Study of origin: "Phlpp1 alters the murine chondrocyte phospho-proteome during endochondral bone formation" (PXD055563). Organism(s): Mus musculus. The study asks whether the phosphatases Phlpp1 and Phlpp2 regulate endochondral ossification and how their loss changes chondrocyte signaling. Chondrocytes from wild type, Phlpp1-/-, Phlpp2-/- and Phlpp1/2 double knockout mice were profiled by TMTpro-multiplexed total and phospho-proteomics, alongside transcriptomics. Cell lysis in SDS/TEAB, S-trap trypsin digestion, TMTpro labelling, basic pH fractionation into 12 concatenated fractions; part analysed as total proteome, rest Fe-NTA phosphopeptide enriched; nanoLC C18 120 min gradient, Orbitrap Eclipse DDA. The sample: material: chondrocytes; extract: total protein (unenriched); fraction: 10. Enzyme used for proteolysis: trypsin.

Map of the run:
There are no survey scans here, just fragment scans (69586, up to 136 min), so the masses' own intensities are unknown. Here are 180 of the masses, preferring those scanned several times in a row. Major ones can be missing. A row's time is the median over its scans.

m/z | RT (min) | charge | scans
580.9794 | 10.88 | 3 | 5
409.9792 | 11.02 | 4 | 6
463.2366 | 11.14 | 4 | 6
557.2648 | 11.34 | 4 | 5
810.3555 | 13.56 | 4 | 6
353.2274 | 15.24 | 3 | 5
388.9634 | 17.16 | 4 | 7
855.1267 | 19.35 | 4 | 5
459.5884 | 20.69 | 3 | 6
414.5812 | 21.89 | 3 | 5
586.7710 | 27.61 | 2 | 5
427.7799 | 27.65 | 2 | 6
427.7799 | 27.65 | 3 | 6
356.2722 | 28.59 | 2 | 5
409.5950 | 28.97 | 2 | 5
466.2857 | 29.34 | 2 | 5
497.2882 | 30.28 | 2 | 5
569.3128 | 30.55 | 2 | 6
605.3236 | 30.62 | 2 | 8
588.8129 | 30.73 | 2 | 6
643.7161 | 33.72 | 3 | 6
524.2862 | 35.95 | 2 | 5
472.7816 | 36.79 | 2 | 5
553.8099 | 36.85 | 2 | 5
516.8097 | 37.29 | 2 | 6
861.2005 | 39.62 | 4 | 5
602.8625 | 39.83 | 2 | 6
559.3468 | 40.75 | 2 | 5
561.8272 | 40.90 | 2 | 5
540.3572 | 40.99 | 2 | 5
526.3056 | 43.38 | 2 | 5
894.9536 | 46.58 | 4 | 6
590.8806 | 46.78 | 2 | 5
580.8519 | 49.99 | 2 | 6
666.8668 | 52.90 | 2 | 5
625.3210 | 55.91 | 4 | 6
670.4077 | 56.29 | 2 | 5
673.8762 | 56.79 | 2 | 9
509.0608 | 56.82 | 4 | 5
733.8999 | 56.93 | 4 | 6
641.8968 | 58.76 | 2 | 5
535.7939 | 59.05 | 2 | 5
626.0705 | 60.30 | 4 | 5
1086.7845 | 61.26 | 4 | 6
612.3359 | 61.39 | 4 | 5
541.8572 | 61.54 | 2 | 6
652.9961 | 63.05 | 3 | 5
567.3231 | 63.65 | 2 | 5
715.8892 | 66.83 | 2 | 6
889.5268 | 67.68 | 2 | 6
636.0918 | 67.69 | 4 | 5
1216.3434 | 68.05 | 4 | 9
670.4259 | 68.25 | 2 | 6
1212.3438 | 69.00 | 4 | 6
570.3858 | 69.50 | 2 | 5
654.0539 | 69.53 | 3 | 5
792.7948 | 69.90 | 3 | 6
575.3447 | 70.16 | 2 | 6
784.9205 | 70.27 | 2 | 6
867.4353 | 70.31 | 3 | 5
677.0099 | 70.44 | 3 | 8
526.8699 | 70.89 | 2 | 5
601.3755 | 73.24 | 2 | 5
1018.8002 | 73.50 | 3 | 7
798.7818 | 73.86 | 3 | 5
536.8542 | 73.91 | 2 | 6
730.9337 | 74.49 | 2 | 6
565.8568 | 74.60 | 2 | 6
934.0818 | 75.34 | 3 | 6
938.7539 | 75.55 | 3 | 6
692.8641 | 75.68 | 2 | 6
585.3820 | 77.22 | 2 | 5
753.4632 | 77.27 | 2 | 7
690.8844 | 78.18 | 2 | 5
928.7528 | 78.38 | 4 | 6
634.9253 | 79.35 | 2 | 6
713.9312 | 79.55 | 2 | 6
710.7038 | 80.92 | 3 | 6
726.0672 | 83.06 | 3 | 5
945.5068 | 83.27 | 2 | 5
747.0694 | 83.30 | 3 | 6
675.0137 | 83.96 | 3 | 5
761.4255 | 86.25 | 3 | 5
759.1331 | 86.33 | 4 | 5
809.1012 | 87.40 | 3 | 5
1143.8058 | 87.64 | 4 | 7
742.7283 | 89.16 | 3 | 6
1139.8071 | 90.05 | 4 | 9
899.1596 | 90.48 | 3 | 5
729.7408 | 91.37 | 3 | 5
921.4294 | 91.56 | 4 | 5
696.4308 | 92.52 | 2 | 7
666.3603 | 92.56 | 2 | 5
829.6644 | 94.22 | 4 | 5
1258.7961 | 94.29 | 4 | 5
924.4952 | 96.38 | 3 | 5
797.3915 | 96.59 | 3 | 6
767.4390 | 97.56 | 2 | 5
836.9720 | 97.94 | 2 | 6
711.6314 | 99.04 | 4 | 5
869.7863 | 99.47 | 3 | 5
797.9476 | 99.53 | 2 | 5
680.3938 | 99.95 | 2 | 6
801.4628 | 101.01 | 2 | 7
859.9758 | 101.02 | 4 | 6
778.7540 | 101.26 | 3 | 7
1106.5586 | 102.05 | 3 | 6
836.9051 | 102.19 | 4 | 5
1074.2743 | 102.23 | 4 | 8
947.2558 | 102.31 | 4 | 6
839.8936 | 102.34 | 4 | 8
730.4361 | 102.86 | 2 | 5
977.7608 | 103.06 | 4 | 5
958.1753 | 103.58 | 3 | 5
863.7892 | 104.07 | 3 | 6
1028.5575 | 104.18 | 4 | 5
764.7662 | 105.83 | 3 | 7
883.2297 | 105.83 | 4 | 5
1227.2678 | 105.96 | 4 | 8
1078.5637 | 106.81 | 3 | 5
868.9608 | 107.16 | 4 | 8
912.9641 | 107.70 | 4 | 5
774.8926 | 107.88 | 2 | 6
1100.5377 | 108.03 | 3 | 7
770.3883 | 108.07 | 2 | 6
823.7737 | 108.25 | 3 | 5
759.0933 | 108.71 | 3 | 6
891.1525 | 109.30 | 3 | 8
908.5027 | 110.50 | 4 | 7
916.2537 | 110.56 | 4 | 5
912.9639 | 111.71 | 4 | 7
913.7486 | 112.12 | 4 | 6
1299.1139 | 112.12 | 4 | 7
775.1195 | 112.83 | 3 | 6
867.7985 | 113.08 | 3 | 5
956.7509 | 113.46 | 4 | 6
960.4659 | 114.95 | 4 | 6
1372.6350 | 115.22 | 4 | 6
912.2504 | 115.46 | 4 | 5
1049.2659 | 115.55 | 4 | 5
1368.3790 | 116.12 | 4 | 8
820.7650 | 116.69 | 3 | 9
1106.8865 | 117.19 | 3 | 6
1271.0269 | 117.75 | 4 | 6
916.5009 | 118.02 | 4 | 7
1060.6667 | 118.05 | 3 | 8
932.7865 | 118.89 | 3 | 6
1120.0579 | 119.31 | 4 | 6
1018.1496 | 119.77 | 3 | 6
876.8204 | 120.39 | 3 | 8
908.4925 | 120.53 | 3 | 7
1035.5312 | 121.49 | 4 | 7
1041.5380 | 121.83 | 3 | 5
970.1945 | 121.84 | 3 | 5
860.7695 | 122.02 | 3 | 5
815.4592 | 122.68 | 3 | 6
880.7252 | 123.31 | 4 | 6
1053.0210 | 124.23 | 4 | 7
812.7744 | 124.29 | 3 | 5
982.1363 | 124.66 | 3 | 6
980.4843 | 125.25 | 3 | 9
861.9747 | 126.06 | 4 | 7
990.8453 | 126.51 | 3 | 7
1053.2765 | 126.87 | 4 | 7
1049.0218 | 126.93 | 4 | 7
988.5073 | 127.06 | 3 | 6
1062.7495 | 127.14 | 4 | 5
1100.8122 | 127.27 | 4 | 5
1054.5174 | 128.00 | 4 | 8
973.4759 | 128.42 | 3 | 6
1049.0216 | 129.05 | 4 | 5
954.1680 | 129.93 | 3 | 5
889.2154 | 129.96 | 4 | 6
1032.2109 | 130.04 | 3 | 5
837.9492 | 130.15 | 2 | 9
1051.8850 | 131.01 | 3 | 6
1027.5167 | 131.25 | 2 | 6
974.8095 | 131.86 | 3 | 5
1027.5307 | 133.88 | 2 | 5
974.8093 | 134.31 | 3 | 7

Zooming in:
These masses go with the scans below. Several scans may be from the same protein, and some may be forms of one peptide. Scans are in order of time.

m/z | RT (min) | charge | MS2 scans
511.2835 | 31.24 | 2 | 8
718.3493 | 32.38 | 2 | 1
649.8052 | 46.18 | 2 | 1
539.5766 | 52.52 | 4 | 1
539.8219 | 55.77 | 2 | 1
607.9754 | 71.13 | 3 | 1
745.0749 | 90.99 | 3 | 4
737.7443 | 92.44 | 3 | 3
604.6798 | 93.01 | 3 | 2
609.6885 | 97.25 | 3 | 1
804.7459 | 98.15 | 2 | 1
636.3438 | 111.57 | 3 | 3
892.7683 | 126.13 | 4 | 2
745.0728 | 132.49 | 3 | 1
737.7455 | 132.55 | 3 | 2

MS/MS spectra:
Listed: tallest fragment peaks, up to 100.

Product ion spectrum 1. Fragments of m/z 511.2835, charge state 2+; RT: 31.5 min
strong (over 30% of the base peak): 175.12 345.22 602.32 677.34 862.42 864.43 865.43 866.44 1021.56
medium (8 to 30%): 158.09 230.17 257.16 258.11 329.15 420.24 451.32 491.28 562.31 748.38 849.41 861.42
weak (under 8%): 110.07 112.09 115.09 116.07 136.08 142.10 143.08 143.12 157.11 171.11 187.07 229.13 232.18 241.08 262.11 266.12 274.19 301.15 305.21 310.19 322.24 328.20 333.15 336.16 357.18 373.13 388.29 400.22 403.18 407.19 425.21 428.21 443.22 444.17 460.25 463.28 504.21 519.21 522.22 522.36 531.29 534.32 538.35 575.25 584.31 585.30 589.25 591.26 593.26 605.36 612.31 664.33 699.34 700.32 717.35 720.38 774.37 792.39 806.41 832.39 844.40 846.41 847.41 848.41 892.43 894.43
Ion assignments: 175.12 y1 | 274.19 y2 | 345.22 y3 | 460.25 y4 | 531.29 y5 | 602.32 y6 | 420.24 b1 | 491.28 b2 | 562.31 b3 | 677.34 b4 | 748.38 b5 | 157.11 y1-H2O | 158.09 y1-NH3 | 257.16 y2-NH3 | 328.20 y3-NH3 | 443.22 y4-NH3 | 584.31 y6-H2O | 585.30 y6-NH3 | 463.28 a2 | 534.32 a3 | 720.38 a5 | 1021.56 prec | 115.09 int(AA-CO) | 143.08 int(AA) | 143.12 int(AV-CO) | 171.11 int(AV) | 187.07 int(AD) | 258.11 int(AAD) | 329.15 int(AADA) | 357.18 int(ADAV) | 112.09 immonium R-NH3 | 305.21 whole tag
Ranked matches:
* [TMTpro]-DAADAVR - very high, 99%
Source protein: Serine/arginine-rich splicing factor 3 (Srsf3, P84104)

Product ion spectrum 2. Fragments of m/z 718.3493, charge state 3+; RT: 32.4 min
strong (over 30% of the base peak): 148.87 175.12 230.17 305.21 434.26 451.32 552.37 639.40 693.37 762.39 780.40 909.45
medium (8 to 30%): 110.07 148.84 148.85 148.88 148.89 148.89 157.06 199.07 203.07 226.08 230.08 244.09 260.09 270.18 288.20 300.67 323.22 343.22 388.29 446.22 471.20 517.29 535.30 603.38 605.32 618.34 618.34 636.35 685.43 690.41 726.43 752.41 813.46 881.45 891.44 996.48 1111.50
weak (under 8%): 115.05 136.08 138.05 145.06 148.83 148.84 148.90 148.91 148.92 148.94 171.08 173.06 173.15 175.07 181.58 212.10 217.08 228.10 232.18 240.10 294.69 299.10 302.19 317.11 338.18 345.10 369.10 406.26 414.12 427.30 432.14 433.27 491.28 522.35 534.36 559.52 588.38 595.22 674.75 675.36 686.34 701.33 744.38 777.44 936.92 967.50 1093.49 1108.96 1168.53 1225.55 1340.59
Ion assignments: 451.32 y1 | 552.37 y2 | 639.40 y3 | 726.43 y4 | 813.46 y5 | 434.26 b1 | 535.30 b2 | 636.35 b3 | 693.37 b4 | 780.40 b5 | 909.45 b6 | 996.48 b7 | 1111.50 b8 | 1168.53 b9 | 1225.55 b10 | 1340.59 b11 | 534.36 y2-H2O | 967.50 y7-H2O | 517.29 b2-H2O | 618.34 b3-H2O | 675.36 b4-H2O | 762.39 b5-H2O | 891.44 b6-H2O | 1093.49 b8-H2O | 406.26 a1 | 752.41 a5 | 881.45 a6 | 115.05 int(GG) | 145.06 int(GS) | 157.06 int(SS-H2O) | 173.06 int(DG) | 175.07 int(SS) | 199.07 int(SE-H2O) | 203.07 int(SD) | 217.08 int(SE) | 230.08 int(DGG) | 260.09 int(SDG) | 317.11 int(SDGG) | 345.10 int(DGGD) | 305.21 whole tag
Ranked matches:
* [TMTpro]-ETTGSESDGGDSSSTK[TMTpro] - very high, 99%
Source protein: SH3 domain-containing kinase-binding protein 1 (Sh3kbp1, Q8R550)

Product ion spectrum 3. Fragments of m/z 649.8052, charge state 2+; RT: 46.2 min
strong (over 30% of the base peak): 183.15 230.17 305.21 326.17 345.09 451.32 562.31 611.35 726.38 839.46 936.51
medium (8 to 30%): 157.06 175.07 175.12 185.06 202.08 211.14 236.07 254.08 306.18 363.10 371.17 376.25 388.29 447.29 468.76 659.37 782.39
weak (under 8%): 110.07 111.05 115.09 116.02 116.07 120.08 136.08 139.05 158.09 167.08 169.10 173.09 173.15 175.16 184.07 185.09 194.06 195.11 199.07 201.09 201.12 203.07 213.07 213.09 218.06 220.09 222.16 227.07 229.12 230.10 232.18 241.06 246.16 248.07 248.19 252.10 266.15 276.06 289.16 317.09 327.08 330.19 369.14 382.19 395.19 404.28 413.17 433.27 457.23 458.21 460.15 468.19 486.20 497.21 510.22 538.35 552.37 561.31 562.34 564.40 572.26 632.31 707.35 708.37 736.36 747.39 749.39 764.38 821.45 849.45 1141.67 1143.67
Ion assignments: 451.32 y1 | 611.35 y2 | 726.38 y3 | 839.46 y4 | 936.51 y5 | 468.76 y5^2 | 203.07 b2 | 363.10 b3 | 460.15 b4 | 708.37 y3-H2O | 821.45 y4-H2O | 185.06 b2-H2O | 345.09 b3-H2O | 175.07 a2 | 326.17 int(PLD) | 371.17 int(C[Carbamidomethyl]PL) | 458.21 int(SC[Carbamidomethyl]PL) | 486.20 int(C[Carbamidomethyl]PLD) | 305.21 whole tag
Ranked matches:
* DSC[Carbamidomethyl]PLDC[Carbamidomethyl]K[TMTpro] - very high, 99%
Source protein: Serine/arginine-rich splicing factor 3 (Srsf3, P84104)

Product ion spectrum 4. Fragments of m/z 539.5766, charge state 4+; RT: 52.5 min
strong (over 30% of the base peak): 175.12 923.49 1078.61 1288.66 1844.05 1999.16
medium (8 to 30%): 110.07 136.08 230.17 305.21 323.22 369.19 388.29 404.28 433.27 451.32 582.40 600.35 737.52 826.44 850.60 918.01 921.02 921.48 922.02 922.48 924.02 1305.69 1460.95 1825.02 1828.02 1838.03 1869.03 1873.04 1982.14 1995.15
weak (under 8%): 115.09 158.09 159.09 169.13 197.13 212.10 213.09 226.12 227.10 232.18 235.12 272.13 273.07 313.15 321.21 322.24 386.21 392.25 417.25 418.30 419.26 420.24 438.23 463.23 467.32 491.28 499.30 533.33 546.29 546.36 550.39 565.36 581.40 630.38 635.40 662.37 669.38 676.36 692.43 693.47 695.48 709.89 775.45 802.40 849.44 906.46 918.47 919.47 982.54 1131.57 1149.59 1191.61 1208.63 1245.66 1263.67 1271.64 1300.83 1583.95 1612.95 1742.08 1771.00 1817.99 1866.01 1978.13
Ion assignments: 175.12 y1 | 386.21 y3 | 499.30 y4 | 600.35 y5 | 826.44 y7 | 982.54 y8 | 1208.63 y10 | 1305.69 y11 | 709.89 y12^2 | 737.52 b1 | 850.60 b2 | 158.09 y1-NH3 | 272.13 y2-NH3 | 369.19 y3-NH3 | 1191.61 y10-NH3 | 1288.66 y11-NH3 | 305.21 whole tag
Ranked matches:
* [TMTpro]-K[TMTpro]IPPERPETLPNR - very high, 99%
Source protein: SH3 domain-containing kinase-binding protein 1 (Sh3kbp1, Q8R550)

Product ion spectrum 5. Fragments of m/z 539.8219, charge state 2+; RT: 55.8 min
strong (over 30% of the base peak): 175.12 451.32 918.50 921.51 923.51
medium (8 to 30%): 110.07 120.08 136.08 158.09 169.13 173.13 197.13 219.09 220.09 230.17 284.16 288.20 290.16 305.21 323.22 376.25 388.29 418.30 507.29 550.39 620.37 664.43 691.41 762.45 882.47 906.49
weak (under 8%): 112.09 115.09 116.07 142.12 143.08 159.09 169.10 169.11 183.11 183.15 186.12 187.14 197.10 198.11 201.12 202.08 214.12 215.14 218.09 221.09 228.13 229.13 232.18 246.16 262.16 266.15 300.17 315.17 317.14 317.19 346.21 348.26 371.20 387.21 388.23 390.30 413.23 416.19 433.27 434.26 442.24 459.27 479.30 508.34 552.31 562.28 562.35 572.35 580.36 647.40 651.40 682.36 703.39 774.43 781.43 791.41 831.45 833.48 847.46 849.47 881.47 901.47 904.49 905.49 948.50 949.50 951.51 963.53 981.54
Ion assignments: 175.12 y1 | 246.16 y2 | 317.19 y3 | 388.23 y4 | 459.27 y5 | 572.35 y6 | 703.39 y7 | 376.25 b1 | 507.29 b2 | 620.37 b3 | 691.41 b4 | 762.45 b5 | 833.48 b6 | 158.09 y1-NH3 | 229.13 y2-NH3 | 300.17 y3-NH3 | 371.20 y4-NH3 | 442.24 y5-NH3 | 348.26 a1 | 479.30 a2 | 112.09 immonium R-NH3 | 305.21 whole tag
Ranked matches:
* [TMTpro]-AMIAAAAR - very high, 99%
Source protein: Vang-like protein 1 (Vangl1, Q80Z96)

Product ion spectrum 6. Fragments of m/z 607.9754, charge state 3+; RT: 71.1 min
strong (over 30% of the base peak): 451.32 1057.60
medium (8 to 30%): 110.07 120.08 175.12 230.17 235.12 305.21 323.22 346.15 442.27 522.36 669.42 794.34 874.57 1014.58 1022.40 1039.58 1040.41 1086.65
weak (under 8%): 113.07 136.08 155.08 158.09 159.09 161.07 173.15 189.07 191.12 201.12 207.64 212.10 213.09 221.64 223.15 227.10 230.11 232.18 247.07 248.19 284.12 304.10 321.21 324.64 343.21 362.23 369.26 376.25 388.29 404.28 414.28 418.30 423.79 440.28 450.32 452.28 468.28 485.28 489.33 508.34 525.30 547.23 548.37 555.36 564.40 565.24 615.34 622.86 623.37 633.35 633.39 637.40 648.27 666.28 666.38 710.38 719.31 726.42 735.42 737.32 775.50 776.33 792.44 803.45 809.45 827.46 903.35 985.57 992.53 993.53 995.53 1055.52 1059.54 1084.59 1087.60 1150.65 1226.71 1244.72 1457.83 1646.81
Ion assignments: 451.32 y1 | 522.36 y2 | 669.42 y3 | 235.12 b2 | 565.24 b5 | 666.28 b6 | 737.32 b7 | 794.34 b8 | 1040.41 b10 | 346.15 b3-H2O | 547.23 b5-H2O | 648.27 b6-H2O | 324.64 b6-H2O^2 | 719.31 b7-H2O | 776.33 b8-H2O | 1022.40 b10-H2O | 212.10 int(TAG-H2O) | 230.11 int(TAG) | 304.10 int(GMD) | 110.07 immonium H | 120.08 immonium F | 305.21 whole tag
Ranked matches:
* HPESNTAGMDIFAK[TMTpro] - very high, 99%
Source protein: Chloride intracellular channel protein 4 (Clic4, Q9QYB1)

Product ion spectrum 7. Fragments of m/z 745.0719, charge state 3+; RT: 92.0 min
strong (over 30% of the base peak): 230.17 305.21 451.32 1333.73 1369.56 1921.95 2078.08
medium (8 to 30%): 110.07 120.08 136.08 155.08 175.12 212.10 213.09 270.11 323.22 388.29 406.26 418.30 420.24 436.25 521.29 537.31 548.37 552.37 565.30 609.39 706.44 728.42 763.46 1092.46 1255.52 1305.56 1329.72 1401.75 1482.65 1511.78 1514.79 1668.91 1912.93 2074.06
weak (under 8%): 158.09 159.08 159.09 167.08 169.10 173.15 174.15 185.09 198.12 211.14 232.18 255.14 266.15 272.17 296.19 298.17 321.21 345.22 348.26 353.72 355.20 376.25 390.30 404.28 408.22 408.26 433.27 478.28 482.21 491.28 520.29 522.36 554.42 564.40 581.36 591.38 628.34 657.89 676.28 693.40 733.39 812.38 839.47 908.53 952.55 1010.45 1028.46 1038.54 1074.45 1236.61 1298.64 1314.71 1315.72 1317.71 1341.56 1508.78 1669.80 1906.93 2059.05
Ion assignments: 451.32 y1 | 564.40 y2 | 1314.71 y9 | 1401.75 y10 | 1668.91 y13 | 436.25 b1 | 565.30 b2 | 733.39 b4 | 1669.80 b13 | 408.26 a1 | 305.21 whole tag
Ranked matches:
* [TMTpro]-MEPAVSSQAAIEELK[TMTpro] plus a sodium ion in place of a proton (+21.982 Da), site not determined - low, 40%
Source protein: SH3 domain-containing kinase-binding protein 1 (Sh3kbp1, Q8R550), if the peptide is right

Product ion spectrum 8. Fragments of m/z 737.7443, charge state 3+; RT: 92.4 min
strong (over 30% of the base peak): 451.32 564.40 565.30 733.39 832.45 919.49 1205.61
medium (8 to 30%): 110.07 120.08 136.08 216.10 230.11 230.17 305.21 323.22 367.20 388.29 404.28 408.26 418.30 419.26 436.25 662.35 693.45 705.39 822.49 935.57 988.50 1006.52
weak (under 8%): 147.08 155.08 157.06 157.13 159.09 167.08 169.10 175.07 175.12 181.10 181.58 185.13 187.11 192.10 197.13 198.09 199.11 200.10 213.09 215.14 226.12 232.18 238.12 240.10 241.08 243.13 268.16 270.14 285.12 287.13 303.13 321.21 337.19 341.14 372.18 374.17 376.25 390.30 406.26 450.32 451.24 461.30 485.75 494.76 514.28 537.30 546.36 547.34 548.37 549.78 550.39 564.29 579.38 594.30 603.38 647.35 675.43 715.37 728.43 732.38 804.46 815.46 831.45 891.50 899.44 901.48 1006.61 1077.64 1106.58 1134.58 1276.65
Ion assignments: 451.32 y1 | 564.40 y2 | 693.45 y3 | 822.49 y4 | 935.57 y5 | 1006.61 y6 | 1077.64 y7 | 436.25 b1 | 565.30 b2 | 662.35 b3 | 733.39 b4 | 832.45 b5 | 919.49 b6 | 1006.52 b7 | 1134.58 b8 | 1205.61 b9 | 1276.65 b10 | 675.43 y3-H2O | 815.46 y13-NH3^2 | 715.37 b4-H2O | 901.48 b6-H2O | 988.50 b7-H2O | 408.26 a1 | 537.30 a2 | 705.39 a4 | 804.46 a5 | 1106.58 a8 | 147.08 int(SS-CO) | 157.06 int(SS-H2O) | 157.13 int(AI-CO) | 169.10 int(PA) | 175.07 int(SS) | 185.13 int(AI) | 187.11 int(VS) | 198.09 int(SQ-H2O) | 200.10 int(QA) | 215.14 int(IE-CO) | 216.10 int(SQ) | 243.13 int(IE) | 268.16 int(PAV) | 285.12 int(SSQ-H2O) | 287.13 int(SQA) | 303.13 int(SSQ) | 372.18 int(IEE) | 374.17 int(SSQA) | 305.21 whole tag
Ranked matches:
* [TMTpro]-MEPAVSSQAAIEELK[TMTpro] - very high, 99%
Source protein: SH3 domain-containing kinase-binding protein 1 (Sh3kbp1, Q8R550)

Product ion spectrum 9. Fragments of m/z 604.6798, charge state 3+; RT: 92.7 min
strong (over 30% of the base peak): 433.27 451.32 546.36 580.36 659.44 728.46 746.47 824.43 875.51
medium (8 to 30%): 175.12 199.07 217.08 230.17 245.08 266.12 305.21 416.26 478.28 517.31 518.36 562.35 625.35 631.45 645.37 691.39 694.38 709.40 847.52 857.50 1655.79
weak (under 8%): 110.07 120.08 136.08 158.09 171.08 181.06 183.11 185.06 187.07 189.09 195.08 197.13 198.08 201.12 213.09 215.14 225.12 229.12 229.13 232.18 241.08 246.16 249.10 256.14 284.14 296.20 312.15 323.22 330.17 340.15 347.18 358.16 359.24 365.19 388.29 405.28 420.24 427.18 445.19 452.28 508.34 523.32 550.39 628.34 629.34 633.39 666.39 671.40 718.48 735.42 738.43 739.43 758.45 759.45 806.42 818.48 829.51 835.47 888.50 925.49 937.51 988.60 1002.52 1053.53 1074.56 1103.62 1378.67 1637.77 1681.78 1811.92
Ion assignments: 451.32 y1 | 580.36 y2 | 709.40 y3 | 824.43 y4 | 937.51 y5 | 433.27 b1 | 546.36 b2 | 659.44 b3 | 746.47 b4 | 875.51 b5 | 988.60 b6 | 1103.62 b7 | 562.35 y2-H2O | 691.39 y3-H2O | 806.42 y4-H2O | 728.46 b4-H2O | 857.50 b5-H2O | 405.28 a1 | 518.36 a2 | 631.45 a3 | 718.48 a4 | 847.52 a5 | 183.11 int(LS-H2O) | 189.09 int(SE-CO) | 199.07 int(SE-H2O) | 201.12 int(LS) | 217.08 int(SE) | 229.12 int(LD) | 245.08 int(DE) | 312.15 int(LSE-H2O) | 330.17 int(LSE) | 340.15 int(ELD-H2O) | 358.16 int(ELD) | 445.19 int(SELD) | 305.21 whole tag
Ranked matches:
* [TMTpro]-QLLSELDEEK[TMTpro] - very high, 99%
Source protein: SH3 domain-containing kinase-binding protein 1 (Sh3kbp1, Q8R550)

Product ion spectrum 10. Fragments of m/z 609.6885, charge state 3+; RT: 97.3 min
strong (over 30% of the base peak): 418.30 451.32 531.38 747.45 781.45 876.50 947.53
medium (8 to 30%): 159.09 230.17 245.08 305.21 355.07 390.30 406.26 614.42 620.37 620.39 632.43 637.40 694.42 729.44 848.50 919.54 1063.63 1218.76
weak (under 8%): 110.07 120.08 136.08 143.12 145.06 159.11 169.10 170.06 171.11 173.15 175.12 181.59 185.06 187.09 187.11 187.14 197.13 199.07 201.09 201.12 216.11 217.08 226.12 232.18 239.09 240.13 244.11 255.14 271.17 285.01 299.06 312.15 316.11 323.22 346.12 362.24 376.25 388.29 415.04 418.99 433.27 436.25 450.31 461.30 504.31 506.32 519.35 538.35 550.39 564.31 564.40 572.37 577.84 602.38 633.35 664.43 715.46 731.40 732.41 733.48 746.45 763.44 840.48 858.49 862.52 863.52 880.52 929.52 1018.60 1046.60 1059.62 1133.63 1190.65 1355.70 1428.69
Ion assignments: 451.32 y1 | 637.40 y2 | 694.42 y3 | 781.45 y4 | 880.52 y5 | 418.30 b1 | 531.38 b2 | 632.43 b3 | 747.45 b4 | 876.50 b5 | 947.53 b6 | 1046.60 b7 | 1133.63 b8 | 1190.65 b9 | 620.37 y2-NH3 | 763.44 y4-H2O | 614.42 b3-H2O | 729.44 b4-H2O | 858.49 b5-H2O | 929.52 b6-H2O | 390.30 a1 | 848.50 a5 | 919.54 a6 | 1018.60 a7 | 143.12 int(AV-CO) | 145.06 int(SG) | 159.11 int(VS-CO) | 169.10 int(VS-H2O) | 171.11 int(AV) | 187.11 int(VS) | 199.07 int(TD-H2O) | 201.09 int(EA) | 216.11 int(GW-CO) | 217.08 int(TD) | 244.11 int(GW) | 245.08 int(DE) | 316.11 int(DEA) | 346.12 int(TDE) | 159.09 immonium W | 305.21 whole tag
Ranked matches:
* [TMTpro]-ILTDEAVSGWK[TMTpro] - very high, 99%
Source protein: Ubiquitin carboxyl-terminal hydrolase 9X (Usp9x, P70398)

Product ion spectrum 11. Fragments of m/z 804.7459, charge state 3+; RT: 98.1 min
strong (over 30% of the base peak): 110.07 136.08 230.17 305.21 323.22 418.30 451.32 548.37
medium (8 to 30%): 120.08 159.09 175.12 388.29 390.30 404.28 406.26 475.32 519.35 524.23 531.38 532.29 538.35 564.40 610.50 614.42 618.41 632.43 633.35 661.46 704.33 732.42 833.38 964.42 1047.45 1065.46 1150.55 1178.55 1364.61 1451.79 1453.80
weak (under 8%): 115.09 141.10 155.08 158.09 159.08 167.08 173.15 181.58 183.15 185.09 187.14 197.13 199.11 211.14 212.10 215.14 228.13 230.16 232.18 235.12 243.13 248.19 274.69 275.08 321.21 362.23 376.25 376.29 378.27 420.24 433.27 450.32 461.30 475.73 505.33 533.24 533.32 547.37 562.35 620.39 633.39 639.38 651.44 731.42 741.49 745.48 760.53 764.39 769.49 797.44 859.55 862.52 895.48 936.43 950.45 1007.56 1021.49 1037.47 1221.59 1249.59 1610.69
Ion assignments: 451.32 y1 | 548.37 y2 | 274.69 y2^2 | 661.46 y3 | 532.29 b4 | 704.33 b6 | 833.38 b7 | 964.42 b8 | 1065.46 b9 | 533.24 b9^2 | 1178.55 b10 | 1249.59 b11 | 1364.61 b12 | 1047.45 b9-H2O | 524.23 b9-H2O^2 | 936.43 a8 | 1037.47 a9 | 1150.55 a10 | 1221.59 a11 | 120.08 immonium F | 305.21 whole tag
Ranked matches:
* RFLDGDEMTLADC[Carbamidomethyl]NLLPK[TMTpro] - very high, 99%
Source protein: Chloride intracellular channel protein 4 (Clic4, Q9QYB1)

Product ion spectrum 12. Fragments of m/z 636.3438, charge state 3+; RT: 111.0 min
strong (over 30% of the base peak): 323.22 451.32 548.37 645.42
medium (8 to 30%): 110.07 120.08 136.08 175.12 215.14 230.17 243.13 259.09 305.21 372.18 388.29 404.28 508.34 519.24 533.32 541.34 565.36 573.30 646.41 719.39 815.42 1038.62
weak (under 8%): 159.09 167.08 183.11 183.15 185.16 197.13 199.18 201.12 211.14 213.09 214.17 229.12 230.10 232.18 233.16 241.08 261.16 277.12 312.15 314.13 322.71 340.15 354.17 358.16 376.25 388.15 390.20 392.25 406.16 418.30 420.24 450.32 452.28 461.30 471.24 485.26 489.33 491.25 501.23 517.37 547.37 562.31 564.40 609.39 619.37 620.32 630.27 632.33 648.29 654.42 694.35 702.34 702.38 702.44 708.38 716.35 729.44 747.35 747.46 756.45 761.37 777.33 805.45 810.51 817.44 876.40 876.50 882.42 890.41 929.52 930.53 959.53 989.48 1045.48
Ion assignments: 451.32 y1 | 548.37 y2 | 645.42 y3 | 323.22 y3^2 | 805.45 y4 | 243.13 b2 | 372.18 b3 | 519.24 b4 | 632.33 b5 | 761.37 b6 | 890.41 b7 | 989.48 b8 | 354.17 b3-H2O | 501.23 b4-H2O | 215.14 a2 | 491.25 a4 | 201.12 int(EV-CO) | 229.12 int(EV) | 233.16 int(FL-CO) | 241.08 int(EE-H2O) | 259.09 int(EE) | 261.16 int(FL) | 277.12 int(EF) | 340.15 int(EEV-H2O) | 358.16 int(EEV) | 388.15 int(EEF-H2O) | 390.20 int(EFL) | 406.16 int(EEF) | 471.24 int(LEEV) | 120.08 immonium F | 305.21 whole tag
Ranked matches:
* IEEFLEEVLC[Carbamidomethyl]PPK[TMTpro] - very high, 99%
Source protein: Chloride intracellular channel protein 4 (Clic4, Q9QYB1)

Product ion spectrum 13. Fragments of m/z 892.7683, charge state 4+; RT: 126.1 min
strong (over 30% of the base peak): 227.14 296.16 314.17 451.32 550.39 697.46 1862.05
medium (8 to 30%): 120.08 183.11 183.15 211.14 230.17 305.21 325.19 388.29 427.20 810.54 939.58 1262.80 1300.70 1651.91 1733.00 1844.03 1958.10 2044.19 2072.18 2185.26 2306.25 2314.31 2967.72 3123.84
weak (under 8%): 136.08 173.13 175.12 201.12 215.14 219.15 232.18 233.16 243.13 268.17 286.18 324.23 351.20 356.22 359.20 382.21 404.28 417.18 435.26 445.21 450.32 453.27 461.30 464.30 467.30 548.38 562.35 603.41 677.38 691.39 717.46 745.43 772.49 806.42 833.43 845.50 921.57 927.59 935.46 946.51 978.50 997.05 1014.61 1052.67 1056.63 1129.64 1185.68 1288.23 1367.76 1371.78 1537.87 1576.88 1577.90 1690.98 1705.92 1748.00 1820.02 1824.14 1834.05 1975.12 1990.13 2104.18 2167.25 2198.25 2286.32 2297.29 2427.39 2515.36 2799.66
Ion assignments: 451.32 y1 | 550.39 y2 | 697.46 y3 | 810.54 y4 | 939.58 y5 | 1052.67 y6 | 1262.80 y8 | 1824.14 y10 | 2799.66 y16 | 3123.84 y19 | 227.14 b2 | 314.17 b3 | 445.21 b4 | 2306.25 b15 | 921.57 y5-H2O | 296.16 b3-H2O | 427.20 b4-H2O | 286.18 a3 | 173.13 int(LS-CO) | 183.11 int(LS-H2O) | 183.15 int(PL-CO) | 201.12 int(LS) | 211.14 int(PL) | 215.14 int(IE-CO) | 243.13 int(IE) | 324.23 int(PLI) | 325.19 int(PLN) | 356.22 int(LIE) | 382.21 int(PLNG) | 453.27 int(EPLI) | 562.35 int(K[TMTpro]E) | 603.41 int(GLK[TMTpro]) | 677.38 int(EDK[TMTpro]) | 691.39 int(K[TMTpro]EE) | 717.46 int(NGLK[TMTpro]) | 772.49 int(K[TMTpro]EPL) | 806.42 int(K[TMTpro]EED) | 927.59 int(PLNGLK[TMTpro]) | 120.08 immonium F | 305.21 whole tag
Ranked matches:
* [Acetyl]-ALSMPLNGLK[TMTpro]EEDK[TMTpro]EPLIELFVK[TMTpro] - very high, 99%
Source protein: Chloride intracellular channel protein 4 (Clic4, Q9QYB1)

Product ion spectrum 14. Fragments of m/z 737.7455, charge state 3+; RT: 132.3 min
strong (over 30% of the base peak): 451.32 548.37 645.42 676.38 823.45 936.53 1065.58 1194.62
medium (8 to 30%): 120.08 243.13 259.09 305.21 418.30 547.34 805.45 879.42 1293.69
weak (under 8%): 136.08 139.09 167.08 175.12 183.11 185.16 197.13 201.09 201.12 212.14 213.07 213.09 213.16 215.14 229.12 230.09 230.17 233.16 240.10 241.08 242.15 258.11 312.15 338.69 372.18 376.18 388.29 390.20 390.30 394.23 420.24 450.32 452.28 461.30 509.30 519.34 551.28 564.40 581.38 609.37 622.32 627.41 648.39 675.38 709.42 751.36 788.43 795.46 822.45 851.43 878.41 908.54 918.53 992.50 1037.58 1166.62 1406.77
Relative to scan 12, the neutral mass is about 304.21 Da heavier. Recurring here: that scan's y1, y2, y3 and y4. Moved by the same mass: that scan's b2 to 547.34, b3 to 676.38, b4 to 823.45, b5 to 936.53, b6 to 1065.58.
Ion assignments: 451.32 y1 | 548.37 y2 | 645.42 y3 | 805.45 y4 | 918.53 y5 | 509.30 y6^2 | 418.30 b1 | 547.34 b2 | 676.38 b3 | 823.45 b4 | 936.53 b5 | 1065.58 b6 | 1194.62 b7 | 1293.69 b8 | 1406.77 b9 | 627.41 y3-H2O | 788.43 y4-NH3 | 390.30 a1 | 519.34 a2 | 648.39 a3 | 795.46 a4 | 908.54 a5 | 1037.58 a6 | 1166.62 a7 | 185.16 int(VL-CO) | 201.12 int(EV-CO) | 213.16 int(VL) | 215.14 int(LE-CO) | 229.12 int(EV) | 241.08 int(EE-H2O) | 243.13 int(LE) | 259.09 int(EE) | 372.18 int(LEE) | 390.20 int(EFL) | 120.08 immonium F | 305.21 whole tag
Ranked matches:
* [TMTpro]-IEEFLEEVLC[Carbamidomethyl]PPK[TMTpro] - very high, 99%
Source protein: Chloride intracellular channel protein 4 (Clic4, Q9QYB1)

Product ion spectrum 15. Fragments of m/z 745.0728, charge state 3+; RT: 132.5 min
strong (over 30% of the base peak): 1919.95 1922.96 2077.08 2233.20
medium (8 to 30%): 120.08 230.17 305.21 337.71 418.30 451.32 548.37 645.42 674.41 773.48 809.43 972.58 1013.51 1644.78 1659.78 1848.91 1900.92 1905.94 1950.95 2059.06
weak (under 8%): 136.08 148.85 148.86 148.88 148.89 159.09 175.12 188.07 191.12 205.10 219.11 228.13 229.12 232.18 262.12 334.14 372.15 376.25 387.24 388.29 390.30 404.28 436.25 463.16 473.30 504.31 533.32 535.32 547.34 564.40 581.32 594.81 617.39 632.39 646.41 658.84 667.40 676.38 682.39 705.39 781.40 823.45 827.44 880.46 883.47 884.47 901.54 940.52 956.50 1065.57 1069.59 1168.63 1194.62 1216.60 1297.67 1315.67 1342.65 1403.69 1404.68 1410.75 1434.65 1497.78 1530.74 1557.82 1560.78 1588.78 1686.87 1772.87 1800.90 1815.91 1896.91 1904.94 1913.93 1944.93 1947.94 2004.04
Against scan 14, this peptide measures about 21.98 Da heavier. Shared peaks include that scan's b1, b2, b3, b4, b6, y1, y2 and y3. Moved by the same mass: that scan's b7 to 1216.60, b8 to 1315.67.
Ion assignments: 451.32 y1 | 548.37 y2 | 645.42 y3 | 1168.63 y7 | 1297.67 y8 | 1410.75 y9 | 1557.82 y10 | 1686.87 y11 | 1815.91 y12 | 418.30 b1 | 547.34 b2 | 676.38 b3 | 823.45 b4 | 1065.57 b6 | 1216.60 b7 | 1315.67 b8 | 1588.78 b10 | 390.30 a1 | 1560.78 a10 | 2233.20 prec | 120.08 immonium F | 305.21 whole tag
Ranked matches:
* [TMTpro]-IEEFLEEVLC[Carbamidomethyl]PPK[TMTpro] + a sodium ion in place of a proton (+21.982 Da) (site open) - high, 90%
Source protein: Chloride intracellular channel protein 4 (Clic4, Q9QYB1)

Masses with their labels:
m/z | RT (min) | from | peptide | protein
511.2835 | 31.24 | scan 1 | [TMTpro]-DAADAVR | Srsf3
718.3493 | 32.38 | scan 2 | [TMTpro]-ETTGSESDGGDSSSTK[TMTpro] | Sh3kbp1
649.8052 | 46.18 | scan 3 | DSC[Carbamidomethyl]PLDC[Carbamidomethyl]K[TMTpro] | Srsf3
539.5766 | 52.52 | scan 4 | [TMTpro]-K[TMTpro]IPPERPETLPNR | Sh3kbp1
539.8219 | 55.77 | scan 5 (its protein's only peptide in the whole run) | [TMTpro]-AMIAAAAR | Vangl1 (rests on one peptide)
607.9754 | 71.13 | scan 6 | HPESNTAGMDIFAK[TMTpro] | Clic4
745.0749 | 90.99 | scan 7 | [TMTpro]-MEPAVSSQAAIEELK[TMTpro], carrying a sodium ion in place of a proton (+21.982 Da) at an undetermined site (only a guess) | Sh3kbp1, if the peptide is right
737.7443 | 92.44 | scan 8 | [TMTpro]-MEPAVSSQAAIEELK[TMTpro] | Sh3kbp1
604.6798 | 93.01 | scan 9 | [TMTpro]-QLLSELDEEK[TMTpro] | Sh3kbp1
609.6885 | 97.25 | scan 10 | [TMTpro]-ILTDEAVSGWK[TMTpro] | Usp9x
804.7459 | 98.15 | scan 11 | RFLDGDEMTLADC[Carbamidomethyl]NLLPK[TMTpro] | Clic4
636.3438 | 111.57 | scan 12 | IEEFLEEVLC[Carbamidomethyl]PPK[TMTpro] | Clic4
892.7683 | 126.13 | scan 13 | [Acetyl]-ALSMPLNGLK[TMTpro]EEDK[TMTpro]EPLIELFVK[TMTpro] | Clic4
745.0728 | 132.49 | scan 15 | [TMTpro]-IEEFLEEVLC[Carbamidomethyl]PPK[TMTpro] plus a sodium ion in place of a proton (+21.982 Da), site not determined | Clic4
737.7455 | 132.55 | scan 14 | [TMTpro]-IEEFLEEVLC[Carbamidomethyl]PPK[TMTpro] | Clic4

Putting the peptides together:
- Scans 1 and 3: 2 peptides of Serine/arginine-rich splicing factor 3 (Srsf3, P84104). These scans cover residues 4-11 and 58-64 of its 164 residues.
- Scans 2, 4, 8 and 9: 4 peptides of SH3 domain-containing kinase-binding protein 1 (Sh3kbp1, Q8R550). These scans cover residues 221-236, 407-419, 643-657 and 680-689 of its 709 residues. Scan 7 may belong here too.
- Scans 6, 11, 12, 13, 14 and 15: 4 peptides of Chloride intracellular channel protein 4 (Clic4, Q9QYB1). These scans cover residues 2-24, 91-103, 111-124 and 177-194 of its 253 residues.